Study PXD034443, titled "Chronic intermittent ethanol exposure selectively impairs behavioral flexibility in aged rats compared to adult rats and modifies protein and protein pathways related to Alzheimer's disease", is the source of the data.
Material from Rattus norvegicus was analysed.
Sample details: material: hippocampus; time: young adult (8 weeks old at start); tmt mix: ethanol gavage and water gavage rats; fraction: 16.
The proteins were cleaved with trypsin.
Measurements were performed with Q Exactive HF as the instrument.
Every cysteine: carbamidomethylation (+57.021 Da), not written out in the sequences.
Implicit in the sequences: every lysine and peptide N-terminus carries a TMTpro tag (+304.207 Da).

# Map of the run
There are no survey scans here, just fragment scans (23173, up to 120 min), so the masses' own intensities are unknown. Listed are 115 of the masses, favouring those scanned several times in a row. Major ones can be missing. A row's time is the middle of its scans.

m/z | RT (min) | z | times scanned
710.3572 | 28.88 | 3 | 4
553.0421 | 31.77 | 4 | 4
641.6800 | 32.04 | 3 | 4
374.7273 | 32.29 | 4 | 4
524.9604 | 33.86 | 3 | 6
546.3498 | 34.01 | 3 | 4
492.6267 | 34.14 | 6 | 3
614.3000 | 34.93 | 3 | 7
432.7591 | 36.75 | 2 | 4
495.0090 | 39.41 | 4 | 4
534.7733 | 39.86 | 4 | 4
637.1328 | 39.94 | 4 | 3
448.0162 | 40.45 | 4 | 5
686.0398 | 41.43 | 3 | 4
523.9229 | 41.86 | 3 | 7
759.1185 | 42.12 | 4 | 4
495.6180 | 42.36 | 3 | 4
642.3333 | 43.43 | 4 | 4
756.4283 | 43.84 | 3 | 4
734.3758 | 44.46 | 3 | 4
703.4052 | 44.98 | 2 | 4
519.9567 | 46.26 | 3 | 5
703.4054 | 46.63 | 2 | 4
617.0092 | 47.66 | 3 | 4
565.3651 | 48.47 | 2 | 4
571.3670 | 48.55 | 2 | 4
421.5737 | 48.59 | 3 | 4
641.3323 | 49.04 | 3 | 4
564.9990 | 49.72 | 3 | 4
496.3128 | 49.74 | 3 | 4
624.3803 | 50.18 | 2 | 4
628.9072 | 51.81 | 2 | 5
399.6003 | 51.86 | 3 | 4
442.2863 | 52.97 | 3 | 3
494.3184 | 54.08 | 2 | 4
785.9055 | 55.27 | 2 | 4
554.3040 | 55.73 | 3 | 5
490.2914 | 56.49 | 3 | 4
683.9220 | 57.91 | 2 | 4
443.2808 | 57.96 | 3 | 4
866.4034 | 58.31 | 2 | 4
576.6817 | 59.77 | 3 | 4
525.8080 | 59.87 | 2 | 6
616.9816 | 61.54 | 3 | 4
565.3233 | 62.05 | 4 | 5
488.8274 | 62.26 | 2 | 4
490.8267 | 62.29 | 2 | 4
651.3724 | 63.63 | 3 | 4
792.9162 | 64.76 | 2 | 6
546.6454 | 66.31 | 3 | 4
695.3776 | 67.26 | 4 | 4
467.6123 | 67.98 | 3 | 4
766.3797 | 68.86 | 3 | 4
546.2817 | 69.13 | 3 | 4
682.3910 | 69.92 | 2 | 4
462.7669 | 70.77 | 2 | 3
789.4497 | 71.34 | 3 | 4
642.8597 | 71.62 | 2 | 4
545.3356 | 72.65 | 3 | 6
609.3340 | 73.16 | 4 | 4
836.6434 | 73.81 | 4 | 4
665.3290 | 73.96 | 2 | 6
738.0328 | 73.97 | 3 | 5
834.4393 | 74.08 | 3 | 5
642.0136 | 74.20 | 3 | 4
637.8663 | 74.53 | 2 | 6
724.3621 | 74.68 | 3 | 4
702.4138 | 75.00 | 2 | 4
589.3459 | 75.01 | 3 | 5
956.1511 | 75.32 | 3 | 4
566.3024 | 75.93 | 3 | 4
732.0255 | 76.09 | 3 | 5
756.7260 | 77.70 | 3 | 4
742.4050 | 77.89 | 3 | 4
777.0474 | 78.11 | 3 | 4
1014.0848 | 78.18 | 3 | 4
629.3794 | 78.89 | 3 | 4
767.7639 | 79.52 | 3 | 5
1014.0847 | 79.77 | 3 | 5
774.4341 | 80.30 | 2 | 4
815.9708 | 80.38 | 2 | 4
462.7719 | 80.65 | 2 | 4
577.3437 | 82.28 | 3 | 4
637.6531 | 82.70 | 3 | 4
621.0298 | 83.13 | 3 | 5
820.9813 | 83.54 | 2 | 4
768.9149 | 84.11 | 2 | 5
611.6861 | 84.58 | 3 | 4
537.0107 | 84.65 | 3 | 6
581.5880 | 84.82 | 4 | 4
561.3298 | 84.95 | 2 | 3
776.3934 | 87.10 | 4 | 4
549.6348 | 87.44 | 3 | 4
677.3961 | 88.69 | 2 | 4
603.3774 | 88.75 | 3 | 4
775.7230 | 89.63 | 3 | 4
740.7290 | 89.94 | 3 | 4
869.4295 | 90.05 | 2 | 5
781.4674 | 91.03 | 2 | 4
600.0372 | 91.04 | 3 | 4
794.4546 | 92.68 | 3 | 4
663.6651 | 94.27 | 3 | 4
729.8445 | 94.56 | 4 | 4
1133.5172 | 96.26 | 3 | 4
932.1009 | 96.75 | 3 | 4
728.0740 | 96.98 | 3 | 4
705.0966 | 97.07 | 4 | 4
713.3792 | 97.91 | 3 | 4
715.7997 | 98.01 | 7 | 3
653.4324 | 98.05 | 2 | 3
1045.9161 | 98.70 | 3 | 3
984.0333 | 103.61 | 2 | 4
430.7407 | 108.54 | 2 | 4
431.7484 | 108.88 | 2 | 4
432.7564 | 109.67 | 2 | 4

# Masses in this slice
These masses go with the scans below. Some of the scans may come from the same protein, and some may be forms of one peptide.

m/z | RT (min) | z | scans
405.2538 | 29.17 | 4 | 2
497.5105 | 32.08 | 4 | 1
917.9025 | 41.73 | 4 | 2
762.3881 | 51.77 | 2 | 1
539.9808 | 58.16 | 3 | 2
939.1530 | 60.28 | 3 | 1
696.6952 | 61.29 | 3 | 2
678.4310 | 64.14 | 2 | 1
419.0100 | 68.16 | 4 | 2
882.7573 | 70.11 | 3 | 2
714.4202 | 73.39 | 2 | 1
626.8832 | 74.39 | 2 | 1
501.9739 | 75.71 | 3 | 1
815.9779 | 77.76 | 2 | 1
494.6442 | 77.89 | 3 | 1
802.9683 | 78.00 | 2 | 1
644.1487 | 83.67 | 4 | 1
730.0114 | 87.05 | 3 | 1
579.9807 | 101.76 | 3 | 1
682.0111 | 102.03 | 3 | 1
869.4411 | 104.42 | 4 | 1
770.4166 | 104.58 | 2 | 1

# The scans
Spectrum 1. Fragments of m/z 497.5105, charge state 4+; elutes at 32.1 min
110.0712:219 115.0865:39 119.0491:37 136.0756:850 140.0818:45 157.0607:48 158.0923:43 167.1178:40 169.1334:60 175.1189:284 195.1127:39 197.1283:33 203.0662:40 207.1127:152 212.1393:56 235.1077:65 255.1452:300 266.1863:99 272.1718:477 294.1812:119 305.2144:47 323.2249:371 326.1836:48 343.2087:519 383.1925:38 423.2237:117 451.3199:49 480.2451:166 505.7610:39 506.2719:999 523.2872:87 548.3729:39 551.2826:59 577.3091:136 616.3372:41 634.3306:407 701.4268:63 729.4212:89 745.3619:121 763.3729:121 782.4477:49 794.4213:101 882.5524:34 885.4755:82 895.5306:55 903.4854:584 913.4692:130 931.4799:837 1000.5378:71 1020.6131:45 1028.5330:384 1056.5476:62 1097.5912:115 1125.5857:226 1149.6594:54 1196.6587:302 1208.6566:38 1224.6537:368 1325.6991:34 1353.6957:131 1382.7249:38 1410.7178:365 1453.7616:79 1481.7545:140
Proposed peptides: {"SDISSHPPVEGAYAPR": "very high"}
From: Staphylococcal nuclease domain-containing protein 1 (Snd1, Q66X93)
Fragment matches: 175.1189 -> y1, 272.1718 -> y2, 343.2087 -> y3, 506.2719 -> y4, 577.3091 -> y5, 634.3306 -> y6, 763.3729 -> y7, 1056.5476 -> y10, 794.4213 -> b5, 931.4799 -> b6, 1028.5330 -> b7, 1125.5857 -> b8, 1224.6537 -> b9, 1353.6957 -> b10, 1410.7178 -> b11, 1481.7545 -> b12, 158.0923 -> y1-NH3, 255.1452 -> y2-NH3, 326.1836 -> y3-NH3, 745.3619 -> y7-H2O, 913.4692 -> b6-H2O, 505.7610 -> b7-H2O^2, 903.4854 -> a6, 1000.5378 -> a7, 1097.5912 -> a8, 1196.6587 -> a9, 1325.6991 -> a10, 1382.7249 -> a11, 1453.7616 -> a12, 167.1178 -> internal PP-CO, 169.1334 -> internal PV-CO, 195.1127 -> internal PP, 197.1283 -> internal PV, 207.1127 -> internal AY-CO, 235.1077 -> internal AY, 294.1812 -> internal PPV, 383.1925 -> internal PVEG, 423.2237 -> internal PPVE, 480.2451 -> internal PPVEG, 551.2826 -> internal PPVEGA, 110.0712 -> H immonium, 136.0756 -> Y immonium, 305.2144 -> cleaved tag

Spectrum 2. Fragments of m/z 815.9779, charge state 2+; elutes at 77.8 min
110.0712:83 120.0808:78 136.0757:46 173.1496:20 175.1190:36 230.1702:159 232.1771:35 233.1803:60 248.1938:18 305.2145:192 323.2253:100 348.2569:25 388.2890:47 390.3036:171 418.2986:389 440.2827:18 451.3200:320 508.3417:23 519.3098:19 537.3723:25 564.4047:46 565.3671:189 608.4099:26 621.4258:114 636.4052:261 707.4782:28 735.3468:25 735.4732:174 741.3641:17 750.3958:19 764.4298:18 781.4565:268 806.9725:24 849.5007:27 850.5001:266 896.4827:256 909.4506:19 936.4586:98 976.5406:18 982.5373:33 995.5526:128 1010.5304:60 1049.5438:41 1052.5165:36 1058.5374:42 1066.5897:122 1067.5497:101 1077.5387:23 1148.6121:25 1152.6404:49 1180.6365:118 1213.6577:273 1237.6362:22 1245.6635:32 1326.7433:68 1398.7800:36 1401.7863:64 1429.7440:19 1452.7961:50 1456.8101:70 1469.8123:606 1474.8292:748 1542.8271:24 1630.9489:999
Proposed peptides: {"IFAVDCGLK": "very high"}
From: Multifunctional protein CAD (Cad, A0A8I5ZMM2)
Fragment matches: 451.3200 -> y1, 564.4047 -> y2, 621.4258 -> y3, 781.4565 -> y4, 896.4827 -> y5, 995.5526 -> y6, 1066.5897 -> y7, 1213.6577 -> y8, 418.2986 -> b1, 565.3671 -> b2, 636.4052 -> b3, 735.4732 -> b4, 850.5001 -> b5, 1010.5304 -> b6, 1067.5497 -> b7, 1180.6365 -> b8, 764.4298 -> y4-NH3, 1049.5438 -> b7-H2O, 390.3036 -> a1, 537.3723 -> a2, 608.4099 -> a3, 707.4782 -> a4, 982.5373 -> a6, 1152.6404 -> a8, 806.9725 -> precursor-H2O^2, 1630.9489 -> precursor, 120.0808 -> F immonium, 305.2145 -> cleaved tag

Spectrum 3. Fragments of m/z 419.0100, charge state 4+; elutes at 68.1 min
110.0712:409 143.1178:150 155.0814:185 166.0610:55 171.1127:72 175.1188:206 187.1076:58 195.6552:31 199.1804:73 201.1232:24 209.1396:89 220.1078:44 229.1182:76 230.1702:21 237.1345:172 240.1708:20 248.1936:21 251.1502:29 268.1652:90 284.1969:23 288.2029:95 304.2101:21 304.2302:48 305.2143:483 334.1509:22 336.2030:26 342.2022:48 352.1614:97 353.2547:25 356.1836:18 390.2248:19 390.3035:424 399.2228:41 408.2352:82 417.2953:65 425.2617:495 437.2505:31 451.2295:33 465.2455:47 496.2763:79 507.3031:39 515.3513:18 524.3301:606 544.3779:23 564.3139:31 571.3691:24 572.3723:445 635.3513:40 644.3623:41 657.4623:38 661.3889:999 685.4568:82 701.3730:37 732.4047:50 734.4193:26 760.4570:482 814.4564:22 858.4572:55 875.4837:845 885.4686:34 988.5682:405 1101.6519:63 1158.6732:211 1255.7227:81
Proposed peptides: {"LPGLIDVHVHLR": "very high"}
From: Multifunctional protein CAD (Cad, A0A8I5ZMM2)
Fragment matches: 175.1188 -> y1, 288.2029 -> y2, 425.2617 -> y3, 524.3301 -> y4, 661.3889 -> y5, 760.4570 -> y6, 875.4837 -> y7, 988.5682 -> y8, 1101.6519 -> y9, 1158.6732 -> y10, 1255.7227 -> y11, 515.3513 -> b2, 572.3723 -> b3, 685.4568 -> b4, 408.2352 -> y3-NH3, 507.3031 -> y4-NH3, 644.3623 -> y5-NH3, 858.4572 -> y7-NH3, 390.3035 -> a1, 544.3779 -> a3, 657.4623 -> a4, 143.1178 -> internal GL-CO, 155.0814 -> internal PG, 171.1127 -> internal GL, 201.1232 -> internal ID-CO, 209.1396 -> internal VH-CO, 229.1182 -> internal ID, 237.1345 -> internal VH, 251.1502 -> internal HL, 268.1652 -> internal PGL, 284.1969 -> internal GLI, 336.2030 -> internal VHV, 342.2022 -> internal LID, 352.1614 -> internal DVH, 399.2228 -> internal GLID, 451.2295 -> internal DVHV, 465.2455 -> internal IDVH, 496.2763 -> internal PGLID, 110.0712 -> H immonium, 305.2143 -> cleaved tag

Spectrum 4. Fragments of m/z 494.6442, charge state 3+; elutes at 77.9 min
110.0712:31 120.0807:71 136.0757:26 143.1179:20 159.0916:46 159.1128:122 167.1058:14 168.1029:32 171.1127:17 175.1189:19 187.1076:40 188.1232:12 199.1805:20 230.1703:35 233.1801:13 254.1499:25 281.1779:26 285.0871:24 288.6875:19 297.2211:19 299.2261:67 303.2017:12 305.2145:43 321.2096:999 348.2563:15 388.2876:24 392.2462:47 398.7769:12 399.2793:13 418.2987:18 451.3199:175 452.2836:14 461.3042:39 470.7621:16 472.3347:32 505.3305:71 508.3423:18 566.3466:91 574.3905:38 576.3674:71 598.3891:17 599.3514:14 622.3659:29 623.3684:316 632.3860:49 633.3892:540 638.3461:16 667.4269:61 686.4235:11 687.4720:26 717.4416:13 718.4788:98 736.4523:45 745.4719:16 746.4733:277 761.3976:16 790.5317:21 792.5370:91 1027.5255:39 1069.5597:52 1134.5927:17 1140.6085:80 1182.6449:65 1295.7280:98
Proposed peptides: {"SLAGLLGDK": "very high"}
From: Failed axon connections homolog (Faxc, D3ZAT9)
Fragment matches: 451.3199 -> y1, 566.3466 -> y2, 623.3684 -> y3, 736.4523 -> y4, 392.2462 -> b1, 505.3305 -> b2, 576.3674 -> b3, 633.3892 -> b4, 746.4733 -> b5, 718.4788 -> a5, 305.2145 -> cleaved tag

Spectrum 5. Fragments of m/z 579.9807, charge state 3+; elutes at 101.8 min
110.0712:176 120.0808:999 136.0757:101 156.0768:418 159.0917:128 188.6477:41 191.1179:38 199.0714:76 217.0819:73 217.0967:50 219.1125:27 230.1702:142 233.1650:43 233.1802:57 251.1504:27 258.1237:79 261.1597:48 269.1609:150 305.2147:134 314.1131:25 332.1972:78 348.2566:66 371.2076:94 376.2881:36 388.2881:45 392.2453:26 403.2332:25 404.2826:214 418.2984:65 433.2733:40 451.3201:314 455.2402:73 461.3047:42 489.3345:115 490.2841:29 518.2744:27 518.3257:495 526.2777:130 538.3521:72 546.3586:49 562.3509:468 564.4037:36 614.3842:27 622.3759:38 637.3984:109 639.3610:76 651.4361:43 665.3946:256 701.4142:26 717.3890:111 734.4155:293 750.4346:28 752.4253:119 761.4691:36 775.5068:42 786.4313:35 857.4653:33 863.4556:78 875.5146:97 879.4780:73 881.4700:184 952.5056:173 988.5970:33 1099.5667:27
Proposed peptides: {"VNFSEAFIAWIH": "very high"}
From: V-type proton ATPase subunit C 1 (Atp6v1c1, Q5FVI6) (or a close relative)
Fragment matches: 156.0768 -> y1, 269.1609 -> y2, 455.2402 -> y3, 526.2777 -> y4, 639.3610 -> y5, 786.4313 -> y6, 857.4653 -> y7, 404.2826 -> b1, 518.3257 -> b2, 665.3946 -> b3, 752.4253 -> b4, 881.4700 -> b5, 952.5056 -> b6, 1099.5667 -> b7, 251.1504 -> y2-H2O, 734.4155 -> b4-H2O, 863.4556 -> b5-H2O, 376.2881 -> a1, 637.3984 -> a3, 191.1179 -> internal AF-CO, 199.0714 -> internal SE-H2O, 217.0819 -> internal SE, 219.1125 -> internal AF, 233.1650 -> internal FI-CO, 258.1237 -> internal AW, 261.1597 -> internal FI, 332.1972 -> internal AFI, 371.2076 -> internal IAW, 403.2332 -> internal AFIA, 518.2744 -> internal FIAW, 110.0712 -> H immonium, 120.0808 -> F immonium, 159.0917 -> W immonium, 305.2147 -> cleaved tag

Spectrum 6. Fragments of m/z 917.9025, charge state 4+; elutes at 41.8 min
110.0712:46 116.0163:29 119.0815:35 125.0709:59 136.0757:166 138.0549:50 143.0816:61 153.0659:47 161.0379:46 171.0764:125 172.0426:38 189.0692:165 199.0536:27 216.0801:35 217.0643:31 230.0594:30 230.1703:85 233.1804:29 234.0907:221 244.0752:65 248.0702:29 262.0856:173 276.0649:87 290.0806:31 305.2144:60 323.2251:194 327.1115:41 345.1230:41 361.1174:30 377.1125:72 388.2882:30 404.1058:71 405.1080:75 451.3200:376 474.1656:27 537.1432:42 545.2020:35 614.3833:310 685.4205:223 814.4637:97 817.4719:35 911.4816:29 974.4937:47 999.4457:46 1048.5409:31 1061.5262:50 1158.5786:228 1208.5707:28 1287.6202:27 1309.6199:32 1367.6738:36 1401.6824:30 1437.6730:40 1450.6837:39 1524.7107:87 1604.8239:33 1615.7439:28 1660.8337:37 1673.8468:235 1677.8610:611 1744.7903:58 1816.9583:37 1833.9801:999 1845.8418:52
Proposed peptides: {"CTCDETGYSGATCHNSIYEPSCEAYK": "high"}
From: Contactin associated protein 2 (Cntnap2, A0A8I6GH02)
Fragment matches: 451.3200 -> y1, 614.3833 -> y2, 685.4205 -> y3, 814.4637 -> y4, 974.4937 -> y5, 1061.5262 -> y6, 1158.5786 -> y7, 1287.6202 -> y8, 1450.6837 -> y9, 327.1115 -> internal PSC-H2O, 345.1230 -> internal PSC, 361.1174 -> internal CEA, 377.1125 -> internal TCD, 405.1080 -> internal CDE, 474.1656 -> internal EPSC, 545.2020 -> internal PSCEA, 110.0712 -> H immonium, 136.0757 -> Y immonium, 305.2144 -> cleaved tag

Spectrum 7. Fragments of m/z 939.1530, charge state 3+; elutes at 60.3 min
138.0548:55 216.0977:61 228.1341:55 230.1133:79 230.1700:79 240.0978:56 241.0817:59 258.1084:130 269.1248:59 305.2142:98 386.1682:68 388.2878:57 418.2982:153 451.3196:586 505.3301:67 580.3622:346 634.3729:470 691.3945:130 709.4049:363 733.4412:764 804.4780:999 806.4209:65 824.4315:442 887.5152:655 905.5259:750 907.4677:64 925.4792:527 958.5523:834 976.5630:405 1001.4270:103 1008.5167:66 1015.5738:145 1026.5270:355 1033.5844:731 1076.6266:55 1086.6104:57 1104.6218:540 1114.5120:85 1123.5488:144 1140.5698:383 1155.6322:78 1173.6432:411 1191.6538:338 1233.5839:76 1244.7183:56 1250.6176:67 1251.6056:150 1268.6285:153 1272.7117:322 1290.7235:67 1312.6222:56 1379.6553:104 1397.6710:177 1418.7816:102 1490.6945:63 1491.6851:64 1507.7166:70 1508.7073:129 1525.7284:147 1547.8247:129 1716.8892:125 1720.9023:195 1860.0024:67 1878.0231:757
Proposed peptides: {"LSEVATAGASVQEQNTTDEEK": "very high"}
From: C-type lectin domain containing 16A (Clec16a, A0A8I5ZW56)
Fragment matches: 451.3196 -> y1, 580.3622 -> y2, 709.4049 -> y3, 824.4315 -> y4, 925.4792 -> y5, 1026.5270 -> y6, 1140.5698 -> y7, 1268.6285 -> y8, 1397.6710 -> y9, 1525.7284 -> y10, 418.2982 -> b1, 505.3301 -> b2, 634.3729 -> b3, 733.4412 -> b4, 804.4780 -> b5, 905.5259 -> b6, 976.5630 -> b7, 1033.5844 -> b8, 1104.6218 -> b9, 1191.6538 -> b10, 1290.7235 -> b11, 1418.7816 -> b12, 1547.8247 -> b13, 691.3945 -> y3-H2O, 806.4209 -> y4-H2O, 907.4677 -> y5-H2O, 1008.5167 -> y6-H2O, 1123.5488 -> y7-NH3, 1250.6176 -> y8-H2O, 1251.6056 -> y8-NH3, 1379.6553 -> y9-H2O, 1507.7166 -> y10-H2O, 1508.7073 -> y10-NH3, 887.5152 -> b6-H2O, 958.5523 -> b7-H2O, 1015.5738 -> b8-H2O, 1086.6104 -> b9-H2O, 1173.6432 -> b10-H2O, 1272.7117 -> b11-H2O, 1076.6266 -> a9, 216.0977 -> internal NT, 228.1341 -> internal VQ, 230.1133 -> internal TAG, 240.0978 -> internal QE-H2O, 258.1084 -> internal QE, 386.1682 -> internal QEQ, 305.2142 -> cleaved tag

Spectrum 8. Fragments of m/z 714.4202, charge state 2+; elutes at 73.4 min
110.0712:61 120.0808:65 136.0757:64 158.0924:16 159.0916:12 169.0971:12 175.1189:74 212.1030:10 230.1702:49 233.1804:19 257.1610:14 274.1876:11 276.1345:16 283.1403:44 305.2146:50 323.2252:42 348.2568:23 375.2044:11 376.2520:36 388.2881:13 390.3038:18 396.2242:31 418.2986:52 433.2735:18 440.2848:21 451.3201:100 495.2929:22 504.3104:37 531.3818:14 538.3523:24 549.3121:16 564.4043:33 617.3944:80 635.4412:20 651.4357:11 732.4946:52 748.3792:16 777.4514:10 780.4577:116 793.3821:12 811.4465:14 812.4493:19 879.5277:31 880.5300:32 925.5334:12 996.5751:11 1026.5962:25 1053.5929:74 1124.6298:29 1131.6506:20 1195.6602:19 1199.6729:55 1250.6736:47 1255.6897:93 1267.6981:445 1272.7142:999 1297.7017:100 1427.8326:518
Proposed peptides: {"AGAIYVFQVR": "very high"}
From: receptor protein-tyrosine kinase (Ephb2, F1MAJ0)
Fragment matches: 175.1189 -> y1, 274.1876 -> y2, 549.3121 -> y4, 811.4465 -> y6, 376.2520 -> b1, 433.2735 -> b2, 504.3104 -> b3, 617.3944 -> b4, 780.4577 -> b5, 879.5277 -> b6, 1026.5962 -> b7, 158.0924 -> y1-NH3, 257.1610 -> y2-NH3, 348.2568 -> a1, 1427.8326 -> precursor, 120.0808 -> F immonium, 136.0757 -> Y immonium, 305.2146 -> cleaved tag, 880.5300 -> b6 13C

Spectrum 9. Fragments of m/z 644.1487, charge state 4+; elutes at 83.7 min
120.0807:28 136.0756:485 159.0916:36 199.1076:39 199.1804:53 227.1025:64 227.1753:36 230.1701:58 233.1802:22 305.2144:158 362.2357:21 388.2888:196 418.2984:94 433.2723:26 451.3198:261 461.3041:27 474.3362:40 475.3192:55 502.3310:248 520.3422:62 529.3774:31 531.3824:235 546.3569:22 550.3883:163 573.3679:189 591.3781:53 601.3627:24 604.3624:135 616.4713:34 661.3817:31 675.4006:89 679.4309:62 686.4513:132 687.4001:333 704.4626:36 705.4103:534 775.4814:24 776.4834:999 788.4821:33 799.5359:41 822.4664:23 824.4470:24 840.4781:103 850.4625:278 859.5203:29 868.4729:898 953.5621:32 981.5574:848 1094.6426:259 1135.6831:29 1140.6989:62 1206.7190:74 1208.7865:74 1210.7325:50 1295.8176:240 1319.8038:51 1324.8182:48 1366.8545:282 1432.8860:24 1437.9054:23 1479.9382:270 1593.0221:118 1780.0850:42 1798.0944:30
Proposed peptides: {"GIETYLIIASKPEVK": "very high"}
From: Adenylate cyclase type 3 (Adcy3, P21932)
Fragment matches: 451.3198 -> y1, 550.3883 -> y2, 679.4309 -> y3, 776.4834 -> y4, 1208.7865 -> y5, 1295.8176 -> y6, 1366.8545 -> y7, 1479.9382 -> y8, 1593.0221 -> y9, 362.2357 -> b1, 475.3192 -> b2, 604.3624 -> b3, 705.4103 -> b4, 868.4729 -> b5, 981.5574 -> b6, 1094.6426 -> b7, 1798.0944 -> b11, 687.4001 -> b4-H2O, 850.4625 -> b5-H2O, 1780.0850 -> b11-H2O, 840.4781 -> a5, 953.5621 -> a6, 199.1076 -> internal PE-CO, 199.1804 -> internal LI-CO, 227.1025 -> internal PE, 227.1753 -> internal LI, 502.3310 -> internal SK-H2O, 520.3422 -> internal SK, 573.3679 -> internal ASK-H2O, 591.3781 -> internal ASK, 704.4626 -> internal IASK, 136.0756 -> Y immonium, 305.2144 -> cleaved tag

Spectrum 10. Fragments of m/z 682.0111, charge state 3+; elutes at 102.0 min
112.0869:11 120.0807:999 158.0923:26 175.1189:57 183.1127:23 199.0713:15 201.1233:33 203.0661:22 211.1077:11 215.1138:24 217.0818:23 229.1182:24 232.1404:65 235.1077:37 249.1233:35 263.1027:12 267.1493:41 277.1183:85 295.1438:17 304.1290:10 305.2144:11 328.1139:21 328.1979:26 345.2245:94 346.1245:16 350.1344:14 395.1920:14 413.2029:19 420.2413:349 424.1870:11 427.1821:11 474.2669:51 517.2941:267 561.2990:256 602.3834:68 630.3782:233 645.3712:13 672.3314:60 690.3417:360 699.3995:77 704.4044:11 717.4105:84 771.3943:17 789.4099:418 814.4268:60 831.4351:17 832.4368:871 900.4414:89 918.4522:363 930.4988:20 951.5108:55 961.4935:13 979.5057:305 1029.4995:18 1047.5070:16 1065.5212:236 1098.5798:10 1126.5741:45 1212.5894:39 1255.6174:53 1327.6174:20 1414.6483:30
Proposed peptides: {"DPLSDFFEVESELGR": "very high"}
From: Calcium/calmodulin-dependent protein kinase type IV (Camk4, P13234)
Fragment matches: 175.1189 -> y1, 232.1404 -> y2, 345.2245 -> y3, 474.2669 -> y4, 561.2990 -> y5, 690.3417 -> y6, 789.4099 -> y7, 918.4522 -> y8, 1065.5212 -> y9, 1212.5894 -> y10, 1327.6174 -> y11, 1414.6483 -> y12, 420.2413 -> b1, 517.2941 -> b2, 630.3782 -> b3, 717.4105 -> b4, 832.4368 -> b5, 979.5057 -> b6, 1126.5741 -> b7, 1255.6174 -> b8, 158.0923 -> y1-NH3, 215.1138 -> y2-NH3, 328.1979 -> y3-NH3, 672.3314 -> y6-H2O, 771.3943 -> y7-H2O, 900.4414 -> y8-H2O, 1047.5070 -> y9-H2O, 699.3995 -> b4-H2O, 814.4268 -> b5-H2O, 961.4935 -> b6-H2O, 602.3834 -> a3, 951.5108 -> a6, 1098.5798 -> a7, 183.1127 -> internal LS-H2O, 199.0713 -> internal ES-H2O, 201.1233 -> internal LS, 203.0661 -> internal SD, 211.1077 -> internal EV-H2O, 217.0818 -> internal ES, 229.1182 -> internal EV, 235.1077 -> internal DF-CO, 249.1233 -> internal FE-CO, 263.1027 -> internal DF, 267.1493 -> internal FF-CO, 277.1183 -> internal FE, 295.1438 -> internal FF, 328.1139 -> internal ESE-H2O, 346.1245 -> internal ESE, 350.1344 -> internal SDF, 413.2029 -> internal PLSD, 424.1870 -> internal FFE, 112.0869 -> R-NH3 immonium, 120.0807 -> F immonium, 305.2144 -> cleaved tag

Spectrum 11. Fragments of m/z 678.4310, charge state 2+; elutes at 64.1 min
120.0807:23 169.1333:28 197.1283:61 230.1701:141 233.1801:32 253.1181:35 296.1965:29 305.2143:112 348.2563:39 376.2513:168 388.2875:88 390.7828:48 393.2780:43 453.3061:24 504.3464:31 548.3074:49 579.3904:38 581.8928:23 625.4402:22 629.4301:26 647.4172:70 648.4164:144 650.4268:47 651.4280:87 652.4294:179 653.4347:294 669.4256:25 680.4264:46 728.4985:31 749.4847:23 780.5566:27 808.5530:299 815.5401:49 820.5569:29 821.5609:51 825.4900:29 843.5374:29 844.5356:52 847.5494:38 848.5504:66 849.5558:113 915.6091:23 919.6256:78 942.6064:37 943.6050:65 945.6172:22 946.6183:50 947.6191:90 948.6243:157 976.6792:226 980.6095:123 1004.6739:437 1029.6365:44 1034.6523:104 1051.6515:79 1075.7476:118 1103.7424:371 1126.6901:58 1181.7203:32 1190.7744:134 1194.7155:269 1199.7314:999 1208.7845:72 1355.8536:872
Proposed peptides: {"AKPVVSF": "high"}
From: Succinate--CoA ligase [ADP/GDP-forming] subunit alpha, mitochondrial (Suclg1, P13086)
Fragment matches: 253.1181 -> y2, 548.3074 -> y5, 980.6095 -> y6, 376.2513 -> b1, 808.5530 -> b2, 1004.6739 -> b4, 1103.7424 -> b5, 1190.7744 -> b6, 348.2563 -> a1, 780.5566 -> a2, 976.6792 -> a4, 1075.7476 -> a5, 669.4256 -> precursor-H2O^2, 1355.8536 -> precursor, 296.1965 -> internal PVV, 629.4301 -> internal KPV, 728.4985 -> internal KPVV, 120.0807 -> F immonium, 305.2143 -> cleaved tag

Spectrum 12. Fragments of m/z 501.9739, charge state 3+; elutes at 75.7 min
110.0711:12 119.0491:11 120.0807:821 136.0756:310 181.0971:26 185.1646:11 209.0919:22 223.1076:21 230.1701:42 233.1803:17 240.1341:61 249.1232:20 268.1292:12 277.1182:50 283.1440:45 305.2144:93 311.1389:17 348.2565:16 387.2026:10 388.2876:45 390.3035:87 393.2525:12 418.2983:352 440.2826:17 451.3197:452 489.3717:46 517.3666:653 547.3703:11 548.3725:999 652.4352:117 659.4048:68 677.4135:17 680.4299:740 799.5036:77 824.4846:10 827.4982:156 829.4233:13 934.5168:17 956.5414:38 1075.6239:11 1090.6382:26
Proposed peptides: {"LVYFEPK": "very high"}
From: pantothenate kinase (Pank1, A0A8I5ZUU2)
Fragment matches: 451.3197 -> y1, 548.3725 -> y2, 677.4135 -> y3, 824.4846 -> y4, 418.2983 -> b1, 517.3666 -> b2, 680.4299 -> b3, 827.4982 -> b4, 956.5414 -> b5, 659.4048 -> y3-H2O, 390.3035 -> a1, 489.3717 -> a2, 652.4352 -> a3, 799.5036 -> a4, 249.1232 -> internal FE-CO, 277.1182 -> internal FE, 283.1440 -> internal YF-CO, 311.1389 -> internal YF, 120.0807 -> F immonium, 136.0756 -> Y immonium, 305.2144 -> cleaved tag

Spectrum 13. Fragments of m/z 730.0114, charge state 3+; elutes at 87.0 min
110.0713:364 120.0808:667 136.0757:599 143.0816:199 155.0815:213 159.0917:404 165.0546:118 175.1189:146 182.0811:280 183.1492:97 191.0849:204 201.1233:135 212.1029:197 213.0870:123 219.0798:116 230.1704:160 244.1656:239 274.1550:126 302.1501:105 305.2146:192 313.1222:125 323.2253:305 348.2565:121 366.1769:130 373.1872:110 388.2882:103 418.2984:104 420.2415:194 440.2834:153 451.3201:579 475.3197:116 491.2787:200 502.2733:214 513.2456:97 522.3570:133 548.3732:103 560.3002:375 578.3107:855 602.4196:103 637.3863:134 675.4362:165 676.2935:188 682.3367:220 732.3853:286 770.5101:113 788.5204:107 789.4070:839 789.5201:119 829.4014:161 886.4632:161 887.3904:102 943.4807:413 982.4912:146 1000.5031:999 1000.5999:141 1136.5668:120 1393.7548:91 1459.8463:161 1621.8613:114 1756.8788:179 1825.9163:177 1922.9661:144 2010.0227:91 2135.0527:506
Proposed peptides: {"DASPGGPGGPGFASTDISMY": "very high"}
From: Voltage-dependent calcium channel gamma-8 subunit (Cacng8, Q8VHW5)
Fragment matches: 182.0811 -> y1, 313.1222 -> y2, 887.3904 -> y8, 420.2415 -> b1, 491.2787 -> b2, 578.3107 -> b3, 732.3853 -> b5, 789.4070 -> b6, 886.4632 -> b7, 943.4807 -> b8, 1000.5031 -> b9, 560.3002 -> b3-H2O, 982.4912 -> b9-H2O, 1136.5668 -> b11-H2O, 155.0815 -> internal PG, 191.0849 -> internal SM-CO, 201.1233 -> internal IS, 212.1029 -> internal PGG, 219.0798 -> internal SM, 302.1501 -> internal PGF, 366.1769 -> internal PGGPG, 373.1872 -> internal PGFA, 513.2456 -> internal PGGPGF, 120.0808 -> F immonium, 136.0757 -> Y immonium, 305.2146 -> cleaved tag

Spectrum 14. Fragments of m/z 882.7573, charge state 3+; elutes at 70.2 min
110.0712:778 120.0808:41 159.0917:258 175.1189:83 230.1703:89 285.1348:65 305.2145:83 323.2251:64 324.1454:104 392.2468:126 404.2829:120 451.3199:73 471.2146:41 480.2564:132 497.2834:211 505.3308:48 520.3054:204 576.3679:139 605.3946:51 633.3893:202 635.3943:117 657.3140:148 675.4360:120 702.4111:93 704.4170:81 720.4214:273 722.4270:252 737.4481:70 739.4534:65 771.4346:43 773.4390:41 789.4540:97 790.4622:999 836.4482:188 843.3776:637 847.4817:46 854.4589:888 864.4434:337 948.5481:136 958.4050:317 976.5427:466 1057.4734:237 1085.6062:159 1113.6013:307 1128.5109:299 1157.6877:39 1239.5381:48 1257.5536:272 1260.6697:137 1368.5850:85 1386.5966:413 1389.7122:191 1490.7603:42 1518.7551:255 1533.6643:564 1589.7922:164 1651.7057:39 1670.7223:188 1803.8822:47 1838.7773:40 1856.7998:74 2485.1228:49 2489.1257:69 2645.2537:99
Proposed peptides: {"VTAVDWHFEEAVDGECPPQR": "very high"}
From: Multifunctional protein CAD (Cad, A0A8I5ZMM2)
Fragment matches: 175.1189 -> y1, 497.2834 -> y4, 657.3140 -> y5, 843.3776 -> y7, 958.4050 -> y8, 1057.4734 -> y9, 1128.5109 -> y10, 1257.5536 -> y11, 1386.5966 -> y12, 1533.6643 -> y13, 1670.7223 -> y14, 1856.7998 -> y15, 404.2829 -> b1, 505.3308 -> b2, 576.3679 -> b3, 675.4360 -> b4, 790.4622 -> b5, 976.5427 -> b6, 1113.6013 -> b7, 1260.6697 -> b8, 1389.7122 -> b9, 1518.7551 -> b10, 1589.7922 -> b11, 1803.8822 -> b13, 480.2564 -> y4-NH3, 1239.5381 -> y11-H2O, 1368.5850 -> y12-H2O, 1838.7773 -> y15-H2O, 948.5481 -> a6, 1085.6062 -> a7, 1490.7603 -> a10, 285.1348 -> internal HF, 324.1454 -> internal WH, 471.2146 -> internal WHF, 110.0712 -> H immonium, 120.0808 -> F immonium, 159.0917 -> W immonium, 305.2145 -> cleaved tag

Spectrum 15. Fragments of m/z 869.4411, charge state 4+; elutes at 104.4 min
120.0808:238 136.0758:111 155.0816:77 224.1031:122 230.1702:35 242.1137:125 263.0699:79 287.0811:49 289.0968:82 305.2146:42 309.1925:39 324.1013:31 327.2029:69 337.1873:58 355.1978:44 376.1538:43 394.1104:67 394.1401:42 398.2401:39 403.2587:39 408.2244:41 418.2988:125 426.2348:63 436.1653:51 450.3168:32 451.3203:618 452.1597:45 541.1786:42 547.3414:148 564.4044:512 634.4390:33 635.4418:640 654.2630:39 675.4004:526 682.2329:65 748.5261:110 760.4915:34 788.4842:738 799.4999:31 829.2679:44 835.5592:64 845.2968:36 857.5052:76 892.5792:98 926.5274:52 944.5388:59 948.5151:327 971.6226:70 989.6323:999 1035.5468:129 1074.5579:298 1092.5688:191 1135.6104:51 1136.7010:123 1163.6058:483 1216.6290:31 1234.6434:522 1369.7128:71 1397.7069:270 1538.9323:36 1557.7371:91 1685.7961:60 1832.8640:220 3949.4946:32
Proposed peptides: {"IEQLCSGAAYCQFMDM(+15.99)LFPGSIALK": "low", "IEQLCSGAAYCQFM(+15.99)DMLFPGSIALK": "very low"}
From: Microtubule-associated protein RP/EB family member 1 (Mapre1, Q66HR2)
Fragment matches under the best match: 451.3203 -> y1, 564.4044 -> y2, 635.4418 -> y3, 748.5261 -> y4, 835.5592 -> y5, 892.5792 -> y6, 989.6323 -> y7, 1136.7010 -> y8, 418.2988 -> b1, 547.3414 -> b2, 675.4004 -> b3, 788.4842 -> b4, 948.5151 -> b5, 1035.5468 -> b6, 1092.5688 -> b7, 1163.6058 -> b8, 1234.6434 -> b9, 1397.7069 -> b10, 1557.7371 -> b11, 1685.7961 -> b12, 1832.8640 -> b13, 971.6226 -> y7-H2O, 1074.5579 -> b7-H2O, 1216.6290 -> b9-H2O, 760.4915 -> a4, 1135.6104 -> a8, 1369.7128 -> a10, 155.0816 -> internal PG, 224.1031 -> internal PGS-H2O, 242.1137 -> internal PGS, 263.0699 -> internal DM(+15.99), 289.0968 -> internal CQ, 324.1013 -> internal YC, 355.1978 -> internal PGSI, 376.1538 -> internal DM(+15.99)L, 394.1104 -> internal MDM(+15.99), 394.1401 -> internal FMD, 426.2348 -> internal PGSIA, 436.1653 -> internal CQF, 452.1597 -> internal YCQ, 541.1786 -> internal FMDM(+15.99), 120.0808 -> F immonium, 136.0758 -> Y immonium, 305.2146 -> cleaved tag

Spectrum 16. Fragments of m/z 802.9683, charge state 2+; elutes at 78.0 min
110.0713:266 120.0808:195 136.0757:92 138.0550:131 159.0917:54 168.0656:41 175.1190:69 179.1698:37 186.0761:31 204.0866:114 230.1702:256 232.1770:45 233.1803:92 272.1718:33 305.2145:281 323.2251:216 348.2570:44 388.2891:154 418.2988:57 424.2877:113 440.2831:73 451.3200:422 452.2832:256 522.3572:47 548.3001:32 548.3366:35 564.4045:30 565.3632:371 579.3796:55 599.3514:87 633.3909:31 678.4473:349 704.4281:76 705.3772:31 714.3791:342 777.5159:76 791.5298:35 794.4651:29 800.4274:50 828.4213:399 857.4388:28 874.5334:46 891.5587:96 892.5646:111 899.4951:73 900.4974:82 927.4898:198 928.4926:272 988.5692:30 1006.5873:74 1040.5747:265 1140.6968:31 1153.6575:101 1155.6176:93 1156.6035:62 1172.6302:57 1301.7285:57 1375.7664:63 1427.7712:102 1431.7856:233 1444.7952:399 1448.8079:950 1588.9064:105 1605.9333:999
Proposed peptides: {"FFDNVINK": "very high"}
From: TBC1 domain family member 8B (Tbc1d8b, A0A0G2K9M5)
Fragment matches: 451.3200 -> y1, 565.3632 -> y2, 678.4473 -> y3, 777.5159 -> y4, 891.5587 -> y5, 1006.5873 -> y6, 1153.6575 -> y7, 452.2832 -> b1, 599.3514 -> b2, 714.3791 -> b3, 828.4213 -> b4, 927.4898 -> b5, 1040.5747 -> b6, 548.3366 -> y2-NH3, 874.5334 -> y5-NH3, 988.5692 -> y6-H2O, 424.2877 -> a1, 800.4274 -> a4, 899.4951 -> a5, 120.0808 -> F immonium, 305.2145 -> cleaved tag, 900.4974 -> a5 13C

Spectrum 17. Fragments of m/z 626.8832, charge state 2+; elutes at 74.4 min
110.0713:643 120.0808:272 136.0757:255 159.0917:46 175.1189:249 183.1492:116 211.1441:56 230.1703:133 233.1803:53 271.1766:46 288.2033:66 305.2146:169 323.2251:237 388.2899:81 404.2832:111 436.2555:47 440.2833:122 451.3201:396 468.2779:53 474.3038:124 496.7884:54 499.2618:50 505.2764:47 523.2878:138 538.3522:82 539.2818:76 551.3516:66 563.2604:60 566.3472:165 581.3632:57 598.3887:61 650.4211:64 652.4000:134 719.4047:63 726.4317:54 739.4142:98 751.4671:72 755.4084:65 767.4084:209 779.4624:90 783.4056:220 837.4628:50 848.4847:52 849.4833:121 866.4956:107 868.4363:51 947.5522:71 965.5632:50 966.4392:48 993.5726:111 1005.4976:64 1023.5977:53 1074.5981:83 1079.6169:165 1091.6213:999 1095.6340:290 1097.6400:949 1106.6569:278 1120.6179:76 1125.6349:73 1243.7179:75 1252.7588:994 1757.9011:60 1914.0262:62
Proposed peptides: {"VFVESVLR": "high"}
From: V-type proton ATPase subunit C 1 (Atp6v1c1, Q5FVI6) (or a close relative)
Fragment matches: 175.1189 -> y1, 288.2033 -> y2, 474.3038 -> y4, 849.4833 -> y7, 404.2832 -> b1, 551.3516 -> b2, 650.4211 -> b3, 779.4624 -> b4, 866.4956 -> b5, 965.5632 -> b6, 271.1766 -> y2-NH3, 848.4847 -> b5-H2O, 947.5522 -> b6-H2O, 751.4671 -> a4, 1252.7588 -> precursor, 120.0808 -> F immonium, 305.2146 -> cleaved tag

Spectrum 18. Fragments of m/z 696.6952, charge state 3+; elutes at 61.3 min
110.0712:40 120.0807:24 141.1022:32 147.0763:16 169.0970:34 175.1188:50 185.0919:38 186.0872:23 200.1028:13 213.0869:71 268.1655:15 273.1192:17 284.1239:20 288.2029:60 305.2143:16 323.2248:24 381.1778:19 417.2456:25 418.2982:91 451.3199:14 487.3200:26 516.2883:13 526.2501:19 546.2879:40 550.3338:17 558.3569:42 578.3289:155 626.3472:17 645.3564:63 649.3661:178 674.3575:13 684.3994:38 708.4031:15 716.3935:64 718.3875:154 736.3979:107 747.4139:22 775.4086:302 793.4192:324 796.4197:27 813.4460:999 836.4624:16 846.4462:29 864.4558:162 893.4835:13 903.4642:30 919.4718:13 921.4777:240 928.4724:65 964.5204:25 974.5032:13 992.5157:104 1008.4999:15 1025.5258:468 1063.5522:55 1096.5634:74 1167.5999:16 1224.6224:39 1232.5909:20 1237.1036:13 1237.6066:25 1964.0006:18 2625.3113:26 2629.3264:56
Proposed peptides: {"LCASGAGAAPDPAVEEIR": "very high"}
From: Cytosolic Fe-S cluster assembly factor NUBP1 (Nubp1, Q5I0L4)
Fragment matches: 175.1188 -> y1, 288.2029 -> y2, 417.2456 -> y3, 546.2879 -> y4, 645.3564 -> y5, 716.3935 -> y6, 813.4460 -> y7, 928.4724 -> y8, 1025.5258 -> y9, 1096.5634 -> y10, 1167.5999 -> y11, 1224.6224 -> y12, 418.2982 -> b1, 578.3289 -> b2, 649.3661 -> b3, 736.3979 -> b4, 793.4192 -> b5, 864.4558 -> b6, 921.4777 -> b7, 992.5157 -> b8, 1063.5522 -> b9, 796.4197 -> y7-NH3, 1008.4999 -> y9-NH3, 718.3875 -> b4-H2O, 775.4086 -> b5-H2O, 846.4462 -> b6-H2O, 903.4642 -> b7-H2O, 974.5032 -> b8-H2O, 550.3338 -> a2, 708.4031 -> a4, 836.4624 -> a6, 893.4835 -> a7, 964.5204 -> a8, 141.1022 -> internal AP-CO, 169.0970 -> internal AP, 185.0919 -> internal PD-CO, 186.0872 -> internal GAG, 200.1028 -> internal AGA, 213.0869 -> internal PD, 268.1655 -> internal PAV, 273.1192 -> internal SGAG, 284.1239 -> internal APD, 381.1778 -> internal APDP, 526.2501 -> internal PAVEE, 305.2143 -> cleaved tag

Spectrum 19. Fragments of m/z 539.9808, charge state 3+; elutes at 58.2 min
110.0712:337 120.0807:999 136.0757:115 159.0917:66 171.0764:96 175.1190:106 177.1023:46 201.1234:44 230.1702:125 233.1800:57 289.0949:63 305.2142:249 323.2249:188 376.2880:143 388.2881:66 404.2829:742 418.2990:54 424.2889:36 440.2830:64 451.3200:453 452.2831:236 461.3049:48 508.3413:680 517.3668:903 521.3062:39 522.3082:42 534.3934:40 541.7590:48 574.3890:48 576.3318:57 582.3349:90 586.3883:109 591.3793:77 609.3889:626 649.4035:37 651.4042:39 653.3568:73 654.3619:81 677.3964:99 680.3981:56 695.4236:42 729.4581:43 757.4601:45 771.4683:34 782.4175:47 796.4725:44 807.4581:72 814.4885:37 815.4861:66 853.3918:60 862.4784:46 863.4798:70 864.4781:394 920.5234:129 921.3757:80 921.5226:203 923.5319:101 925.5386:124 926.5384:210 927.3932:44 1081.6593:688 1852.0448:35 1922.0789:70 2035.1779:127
Proposed peptides: {"VICQGFTGK": "very high"}
From: Succinate--CoA ligase [ADP/GDP-forming] subunit alpha, mitochondrial (Suclg1, P13086)
Fragment matches: 451.3200 -> y1, 508.3413 -> y2, 609.3889 -> y3, 404.2829 -> b1, 517.3668 -> b2, 677.3964 -> b3, 862.4784 -> b5, 591.3793 -> y3-H2O, 923.5319 -> y6-H2O, 376.2880 -> a1, 649.4035 -> a3, 289.0949 -> internal CQ, 120.0807 -> F immonium, 305.2142 -> cleaved tag

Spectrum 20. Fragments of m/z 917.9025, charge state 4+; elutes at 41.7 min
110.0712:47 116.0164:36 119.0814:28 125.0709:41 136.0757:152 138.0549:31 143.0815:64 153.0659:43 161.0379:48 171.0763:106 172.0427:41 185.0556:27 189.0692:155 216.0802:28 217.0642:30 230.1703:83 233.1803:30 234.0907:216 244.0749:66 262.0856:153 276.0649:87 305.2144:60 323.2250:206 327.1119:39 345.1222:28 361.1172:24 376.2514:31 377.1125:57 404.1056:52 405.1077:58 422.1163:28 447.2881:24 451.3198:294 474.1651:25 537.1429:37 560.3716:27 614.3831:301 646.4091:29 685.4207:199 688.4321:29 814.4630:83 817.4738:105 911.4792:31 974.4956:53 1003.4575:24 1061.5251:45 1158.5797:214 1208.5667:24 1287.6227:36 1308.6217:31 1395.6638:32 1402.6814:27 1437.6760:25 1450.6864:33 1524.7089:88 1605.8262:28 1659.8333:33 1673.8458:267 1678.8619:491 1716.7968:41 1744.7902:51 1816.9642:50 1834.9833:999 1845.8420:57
Same precursor as scan 6 and at about the same time. The peaks in common include scan 6's y2, y3, y4, y5, y6, y7, y8 and y9.
Proposed peptides: {"CTCDETGYSGATCHNSIYEPSCEAYK": "high"}
From: Contactin associated protein 2 (Cntnap2, A0A8I6GH02)
Fragment matches: 451.3198 -> y1, 614.3831 -> y2, 685.4207 -> y3, 814.4630 -> y4, 974.4956 -> y5, 1061.5251 -> y6, 1158.5797 -> y7, 1287.6227 -> y8, 1450.6864 -> y9, 327.1119 -> internal PSC-H2O, 345.1222 -> internal PSC, 361.1172 -> internal CEA, 377.1125 -> internal TCD, 405.1077 -> internal CDE, 474.1651 -> internal EPSC, 110.0712 -> H immonium, 136.0757 -> Y immonium, 305.2144 -> cleaved tag

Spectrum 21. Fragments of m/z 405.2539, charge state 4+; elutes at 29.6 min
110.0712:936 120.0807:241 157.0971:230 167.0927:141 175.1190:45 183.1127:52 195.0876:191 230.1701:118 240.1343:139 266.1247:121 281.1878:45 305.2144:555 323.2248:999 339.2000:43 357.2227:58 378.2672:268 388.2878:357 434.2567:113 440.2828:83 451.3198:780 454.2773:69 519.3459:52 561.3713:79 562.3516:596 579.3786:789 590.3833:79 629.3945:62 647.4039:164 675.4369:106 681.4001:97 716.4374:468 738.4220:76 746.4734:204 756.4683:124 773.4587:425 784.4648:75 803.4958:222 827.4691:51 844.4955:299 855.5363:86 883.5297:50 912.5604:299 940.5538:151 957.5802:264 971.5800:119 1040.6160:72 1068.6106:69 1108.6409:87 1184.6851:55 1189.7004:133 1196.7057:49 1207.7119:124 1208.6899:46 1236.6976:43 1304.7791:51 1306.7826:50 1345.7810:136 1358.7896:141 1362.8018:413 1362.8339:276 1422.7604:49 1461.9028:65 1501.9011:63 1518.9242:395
Proposed peptides: {"VGVTLAGHQK": "very high"}
From: receptor protein-tyrosine kinase (Ephb2, F1MAJ0)
Fragment matches: 451.3198 -> y1, 579.3786 -> y2, 716.4374 -> y3, 773.4587 -> y4, 844.4955 -> y5, 957.5802 -> y6, 561.3713 -> y2-H2O, 562.3516 -> y2-NH3, 827.4691 -> y5-NH3, 940.5538 -> y6-NH3, 1040.6160 -> y7-H2O, 1196.7057 -> y9-H2O, 266.1247 -> internal AGH, 110.0712 -> H immonium, 305.2144 -> cleaved tag

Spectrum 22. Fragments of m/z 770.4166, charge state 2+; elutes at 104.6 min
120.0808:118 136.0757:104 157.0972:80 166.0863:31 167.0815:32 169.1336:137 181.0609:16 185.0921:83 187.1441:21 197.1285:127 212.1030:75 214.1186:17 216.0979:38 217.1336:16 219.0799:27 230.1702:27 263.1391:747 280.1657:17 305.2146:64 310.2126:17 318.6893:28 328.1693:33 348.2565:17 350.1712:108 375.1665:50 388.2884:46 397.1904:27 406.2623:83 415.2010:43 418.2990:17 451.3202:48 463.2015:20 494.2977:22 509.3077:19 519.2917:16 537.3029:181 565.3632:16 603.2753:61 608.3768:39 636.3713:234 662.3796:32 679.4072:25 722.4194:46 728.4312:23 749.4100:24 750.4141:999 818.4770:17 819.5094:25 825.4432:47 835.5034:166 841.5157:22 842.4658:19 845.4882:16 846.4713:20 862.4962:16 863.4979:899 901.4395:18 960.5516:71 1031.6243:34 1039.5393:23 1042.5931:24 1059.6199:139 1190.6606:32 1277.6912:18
Proposed peptides: {"TMVNLPVMSPF": "very high"}
From: Inositol-trisphosphate 3-kinase A (Itpka, P17105)
Fragment matches: 166.0863 -> y1, 263.1391 -> y2, 350.1712 -> y3, 406.2623 -> b1, 537.3029 -> b2, 636.3713 -> b3, 750.4141 -> b4, 863.4979 -> b5, 960.5516 -> b6, 1059.6199 -> b7, 1190.6606 -> b8, 1277.6912 -> b9, 463.2015 -> y4-H2O, 519.2917 -> b2-H2O, 845.4882 -> b5-H2O, 846.4713 -> b5-NH3, 1042.5931 -> b7-NH3, 509.3077 -> a2, 608.3768 -> a3, 722.4194 -> a4, 835.5034 -> a5, 1031.6243 -> a7, 157.0972 -> internal SP-CO, 167.0815 -> internal SP-H2O, 169.1336 -> internal PV-CO, 185.0921 -> internal SP, 197.1285 -> internal PV, 214.1186 -> internal VN, 219.0799 -> internal MS, 310.2126 -> internal LPV, 328.1693 -> internal PVM, 415.2010 -> internal PVMS, 120.0808 -> F immonium, 305.2146 -> cleaved tag

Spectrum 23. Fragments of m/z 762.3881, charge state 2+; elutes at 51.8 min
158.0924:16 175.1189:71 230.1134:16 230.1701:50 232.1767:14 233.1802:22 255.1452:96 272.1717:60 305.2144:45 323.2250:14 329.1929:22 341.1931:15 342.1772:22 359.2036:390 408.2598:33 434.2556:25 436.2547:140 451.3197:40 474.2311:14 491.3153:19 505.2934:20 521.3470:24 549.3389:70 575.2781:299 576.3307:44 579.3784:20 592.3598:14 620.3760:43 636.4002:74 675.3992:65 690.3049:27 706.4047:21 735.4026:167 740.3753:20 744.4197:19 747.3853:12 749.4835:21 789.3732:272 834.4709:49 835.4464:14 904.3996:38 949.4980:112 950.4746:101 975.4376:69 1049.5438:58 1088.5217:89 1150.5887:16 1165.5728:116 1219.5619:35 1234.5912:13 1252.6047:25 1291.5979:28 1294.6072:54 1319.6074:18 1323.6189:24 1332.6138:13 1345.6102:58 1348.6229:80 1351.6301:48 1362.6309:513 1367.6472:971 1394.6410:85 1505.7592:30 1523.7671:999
Proposed peptides: {"MIADVDTDSPR": "very high"}
From: Apoptosis regulator BAX (Bax, Q63690)
Fragment matches: 175.1189 -> y1, 272.1717 -> y2, 359.2036 -> y3, 474.2311 -> y4, 575.2781 -> y5, 690.3049 -> y6, 789.3732 -> y7, 904.3996 -> y8, 975.4376 -> y9, 1088.5217 -> y10, 436.2547 -> b1, 549.3389 -> b2, 620.3760 -> b3, 735.4026 -> b4, 834.4709 -> b5, 949.4980 -> b6, 1165.5728 -> b8, 1252.6047 -> b9, 158.0924 -> y1-NH3, 255.1452 -> y2-NH3, 341.1931 -> y3-H2O, 342.1772 -> y3-NH3, 1234.5912 -> b9-H2O, 408.2598 -> a1, 521.3470 -> a2, 1523.7671 -> precursor, 305.2144 -> cleaved tag
Probable second peptide in the scan: SVTNEDVTQEQLGGAK (3+), giving 451.3197 -> y1, 491.3153 -> b2, 579.3784 -> y3, 592.3598 -> b3, 636.4002 -> y4, 706.4047 -> b4, 749.4835 -> y5, 835.4464 -> b5, 950.4746 -> b6, 1049.5438 -> b7, 1150.5887 -> b8

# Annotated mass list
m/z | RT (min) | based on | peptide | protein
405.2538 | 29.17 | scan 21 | VGVTLAGHQK | Ephb2
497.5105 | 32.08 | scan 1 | SDISSHPPVEGAYAPR | Snd1
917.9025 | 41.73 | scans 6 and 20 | CTCDETGYSGATCHNSIYEPSCEAYK | Cntnap2
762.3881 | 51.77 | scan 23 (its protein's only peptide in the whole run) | MIADVDTDSPR | Bax (rests on one peptide)
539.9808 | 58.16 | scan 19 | VICQGFTGK | Suclg1
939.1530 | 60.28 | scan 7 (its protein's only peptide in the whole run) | LSEVATAGASVQEQNTTDEEK | Clec16a (rests on one peptide)
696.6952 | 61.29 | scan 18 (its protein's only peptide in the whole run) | LCASGAGAAPDPAVEEIR | Nubp1 (rests on one peptide)
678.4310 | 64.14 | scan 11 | AKPVVSF | Suclg1
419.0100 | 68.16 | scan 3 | LPGLIDVHVHLR | Cad
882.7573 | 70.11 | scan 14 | VTAVDWHFEEAVDGECPPQR | Cad
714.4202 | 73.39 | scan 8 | AGAIYVFQVR | Ephb2
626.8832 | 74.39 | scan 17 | VFVESVLR | Atp6v1c1 (or a close relative)
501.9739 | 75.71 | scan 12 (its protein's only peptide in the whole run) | LVYFEPK | Pank1 (rests on one peptide)
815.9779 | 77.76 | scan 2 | IFAVDCGLK | Cad
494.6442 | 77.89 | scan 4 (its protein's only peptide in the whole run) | SLAGLLGDK | Faxc (rests on one peptide)
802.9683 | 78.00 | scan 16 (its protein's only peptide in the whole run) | FFDNVINK | Tbc1d8b (rests on one peptide)
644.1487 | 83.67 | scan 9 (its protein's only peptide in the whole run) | GIETYLIIASKPEVK | Adcy3 (rests on one peptide)
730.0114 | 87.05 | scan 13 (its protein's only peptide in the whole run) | DASPGGPGGPGFASTDISMY | Cacng8 (rests on one peptide)
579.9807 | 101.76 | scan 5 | VNFSEAFIAWIH | Atp6v1c1 (or a close relative)
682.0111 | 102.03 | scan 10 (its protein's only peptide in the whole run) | DPLSDFFEVESELGR | Camk4 (rests on one peptide)
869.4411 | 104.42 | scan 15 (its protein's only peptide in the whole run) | IEQLCSGAAYCQFMDM(+15.99)LFPGSIALK (site uncertain) | Mapre1 (rests on one peptide)
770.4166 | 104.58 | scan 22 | TMVNLPVMSPF | Itpka

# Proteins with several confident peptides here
- Scans 2, 3 and 14: 3 peptides of Multifunctional protein CAD (Cad, A0A8I5ZMM2). These scans cover residues 257-265, 1438-1457 and 1543-1554 of its 2321 residues.
- Scans 5 and 17: 2 peptides of V-type proton ATPase subunit C 1 (Atp6v1c1, Q5FVI6). These scans cover residues 285-296 and 302-309 of its 382 residues. Each could also come from a close relative.
- Scans 8 and 21: 2 peptides of receptor protein-tyrosine kinase (Ephb2, F1MAJ0). These scans cover residues 613-622 and 1070-1079 of its 1100 residues.
- Scans 11 and 19: 2 peptides of Succinate--CoA ligase [ADP/GDP-forming] subunit alpha, mitochondrial (Suclg1, P13086). These scans cover residues 58-66 and 279-285 of its 346 residues.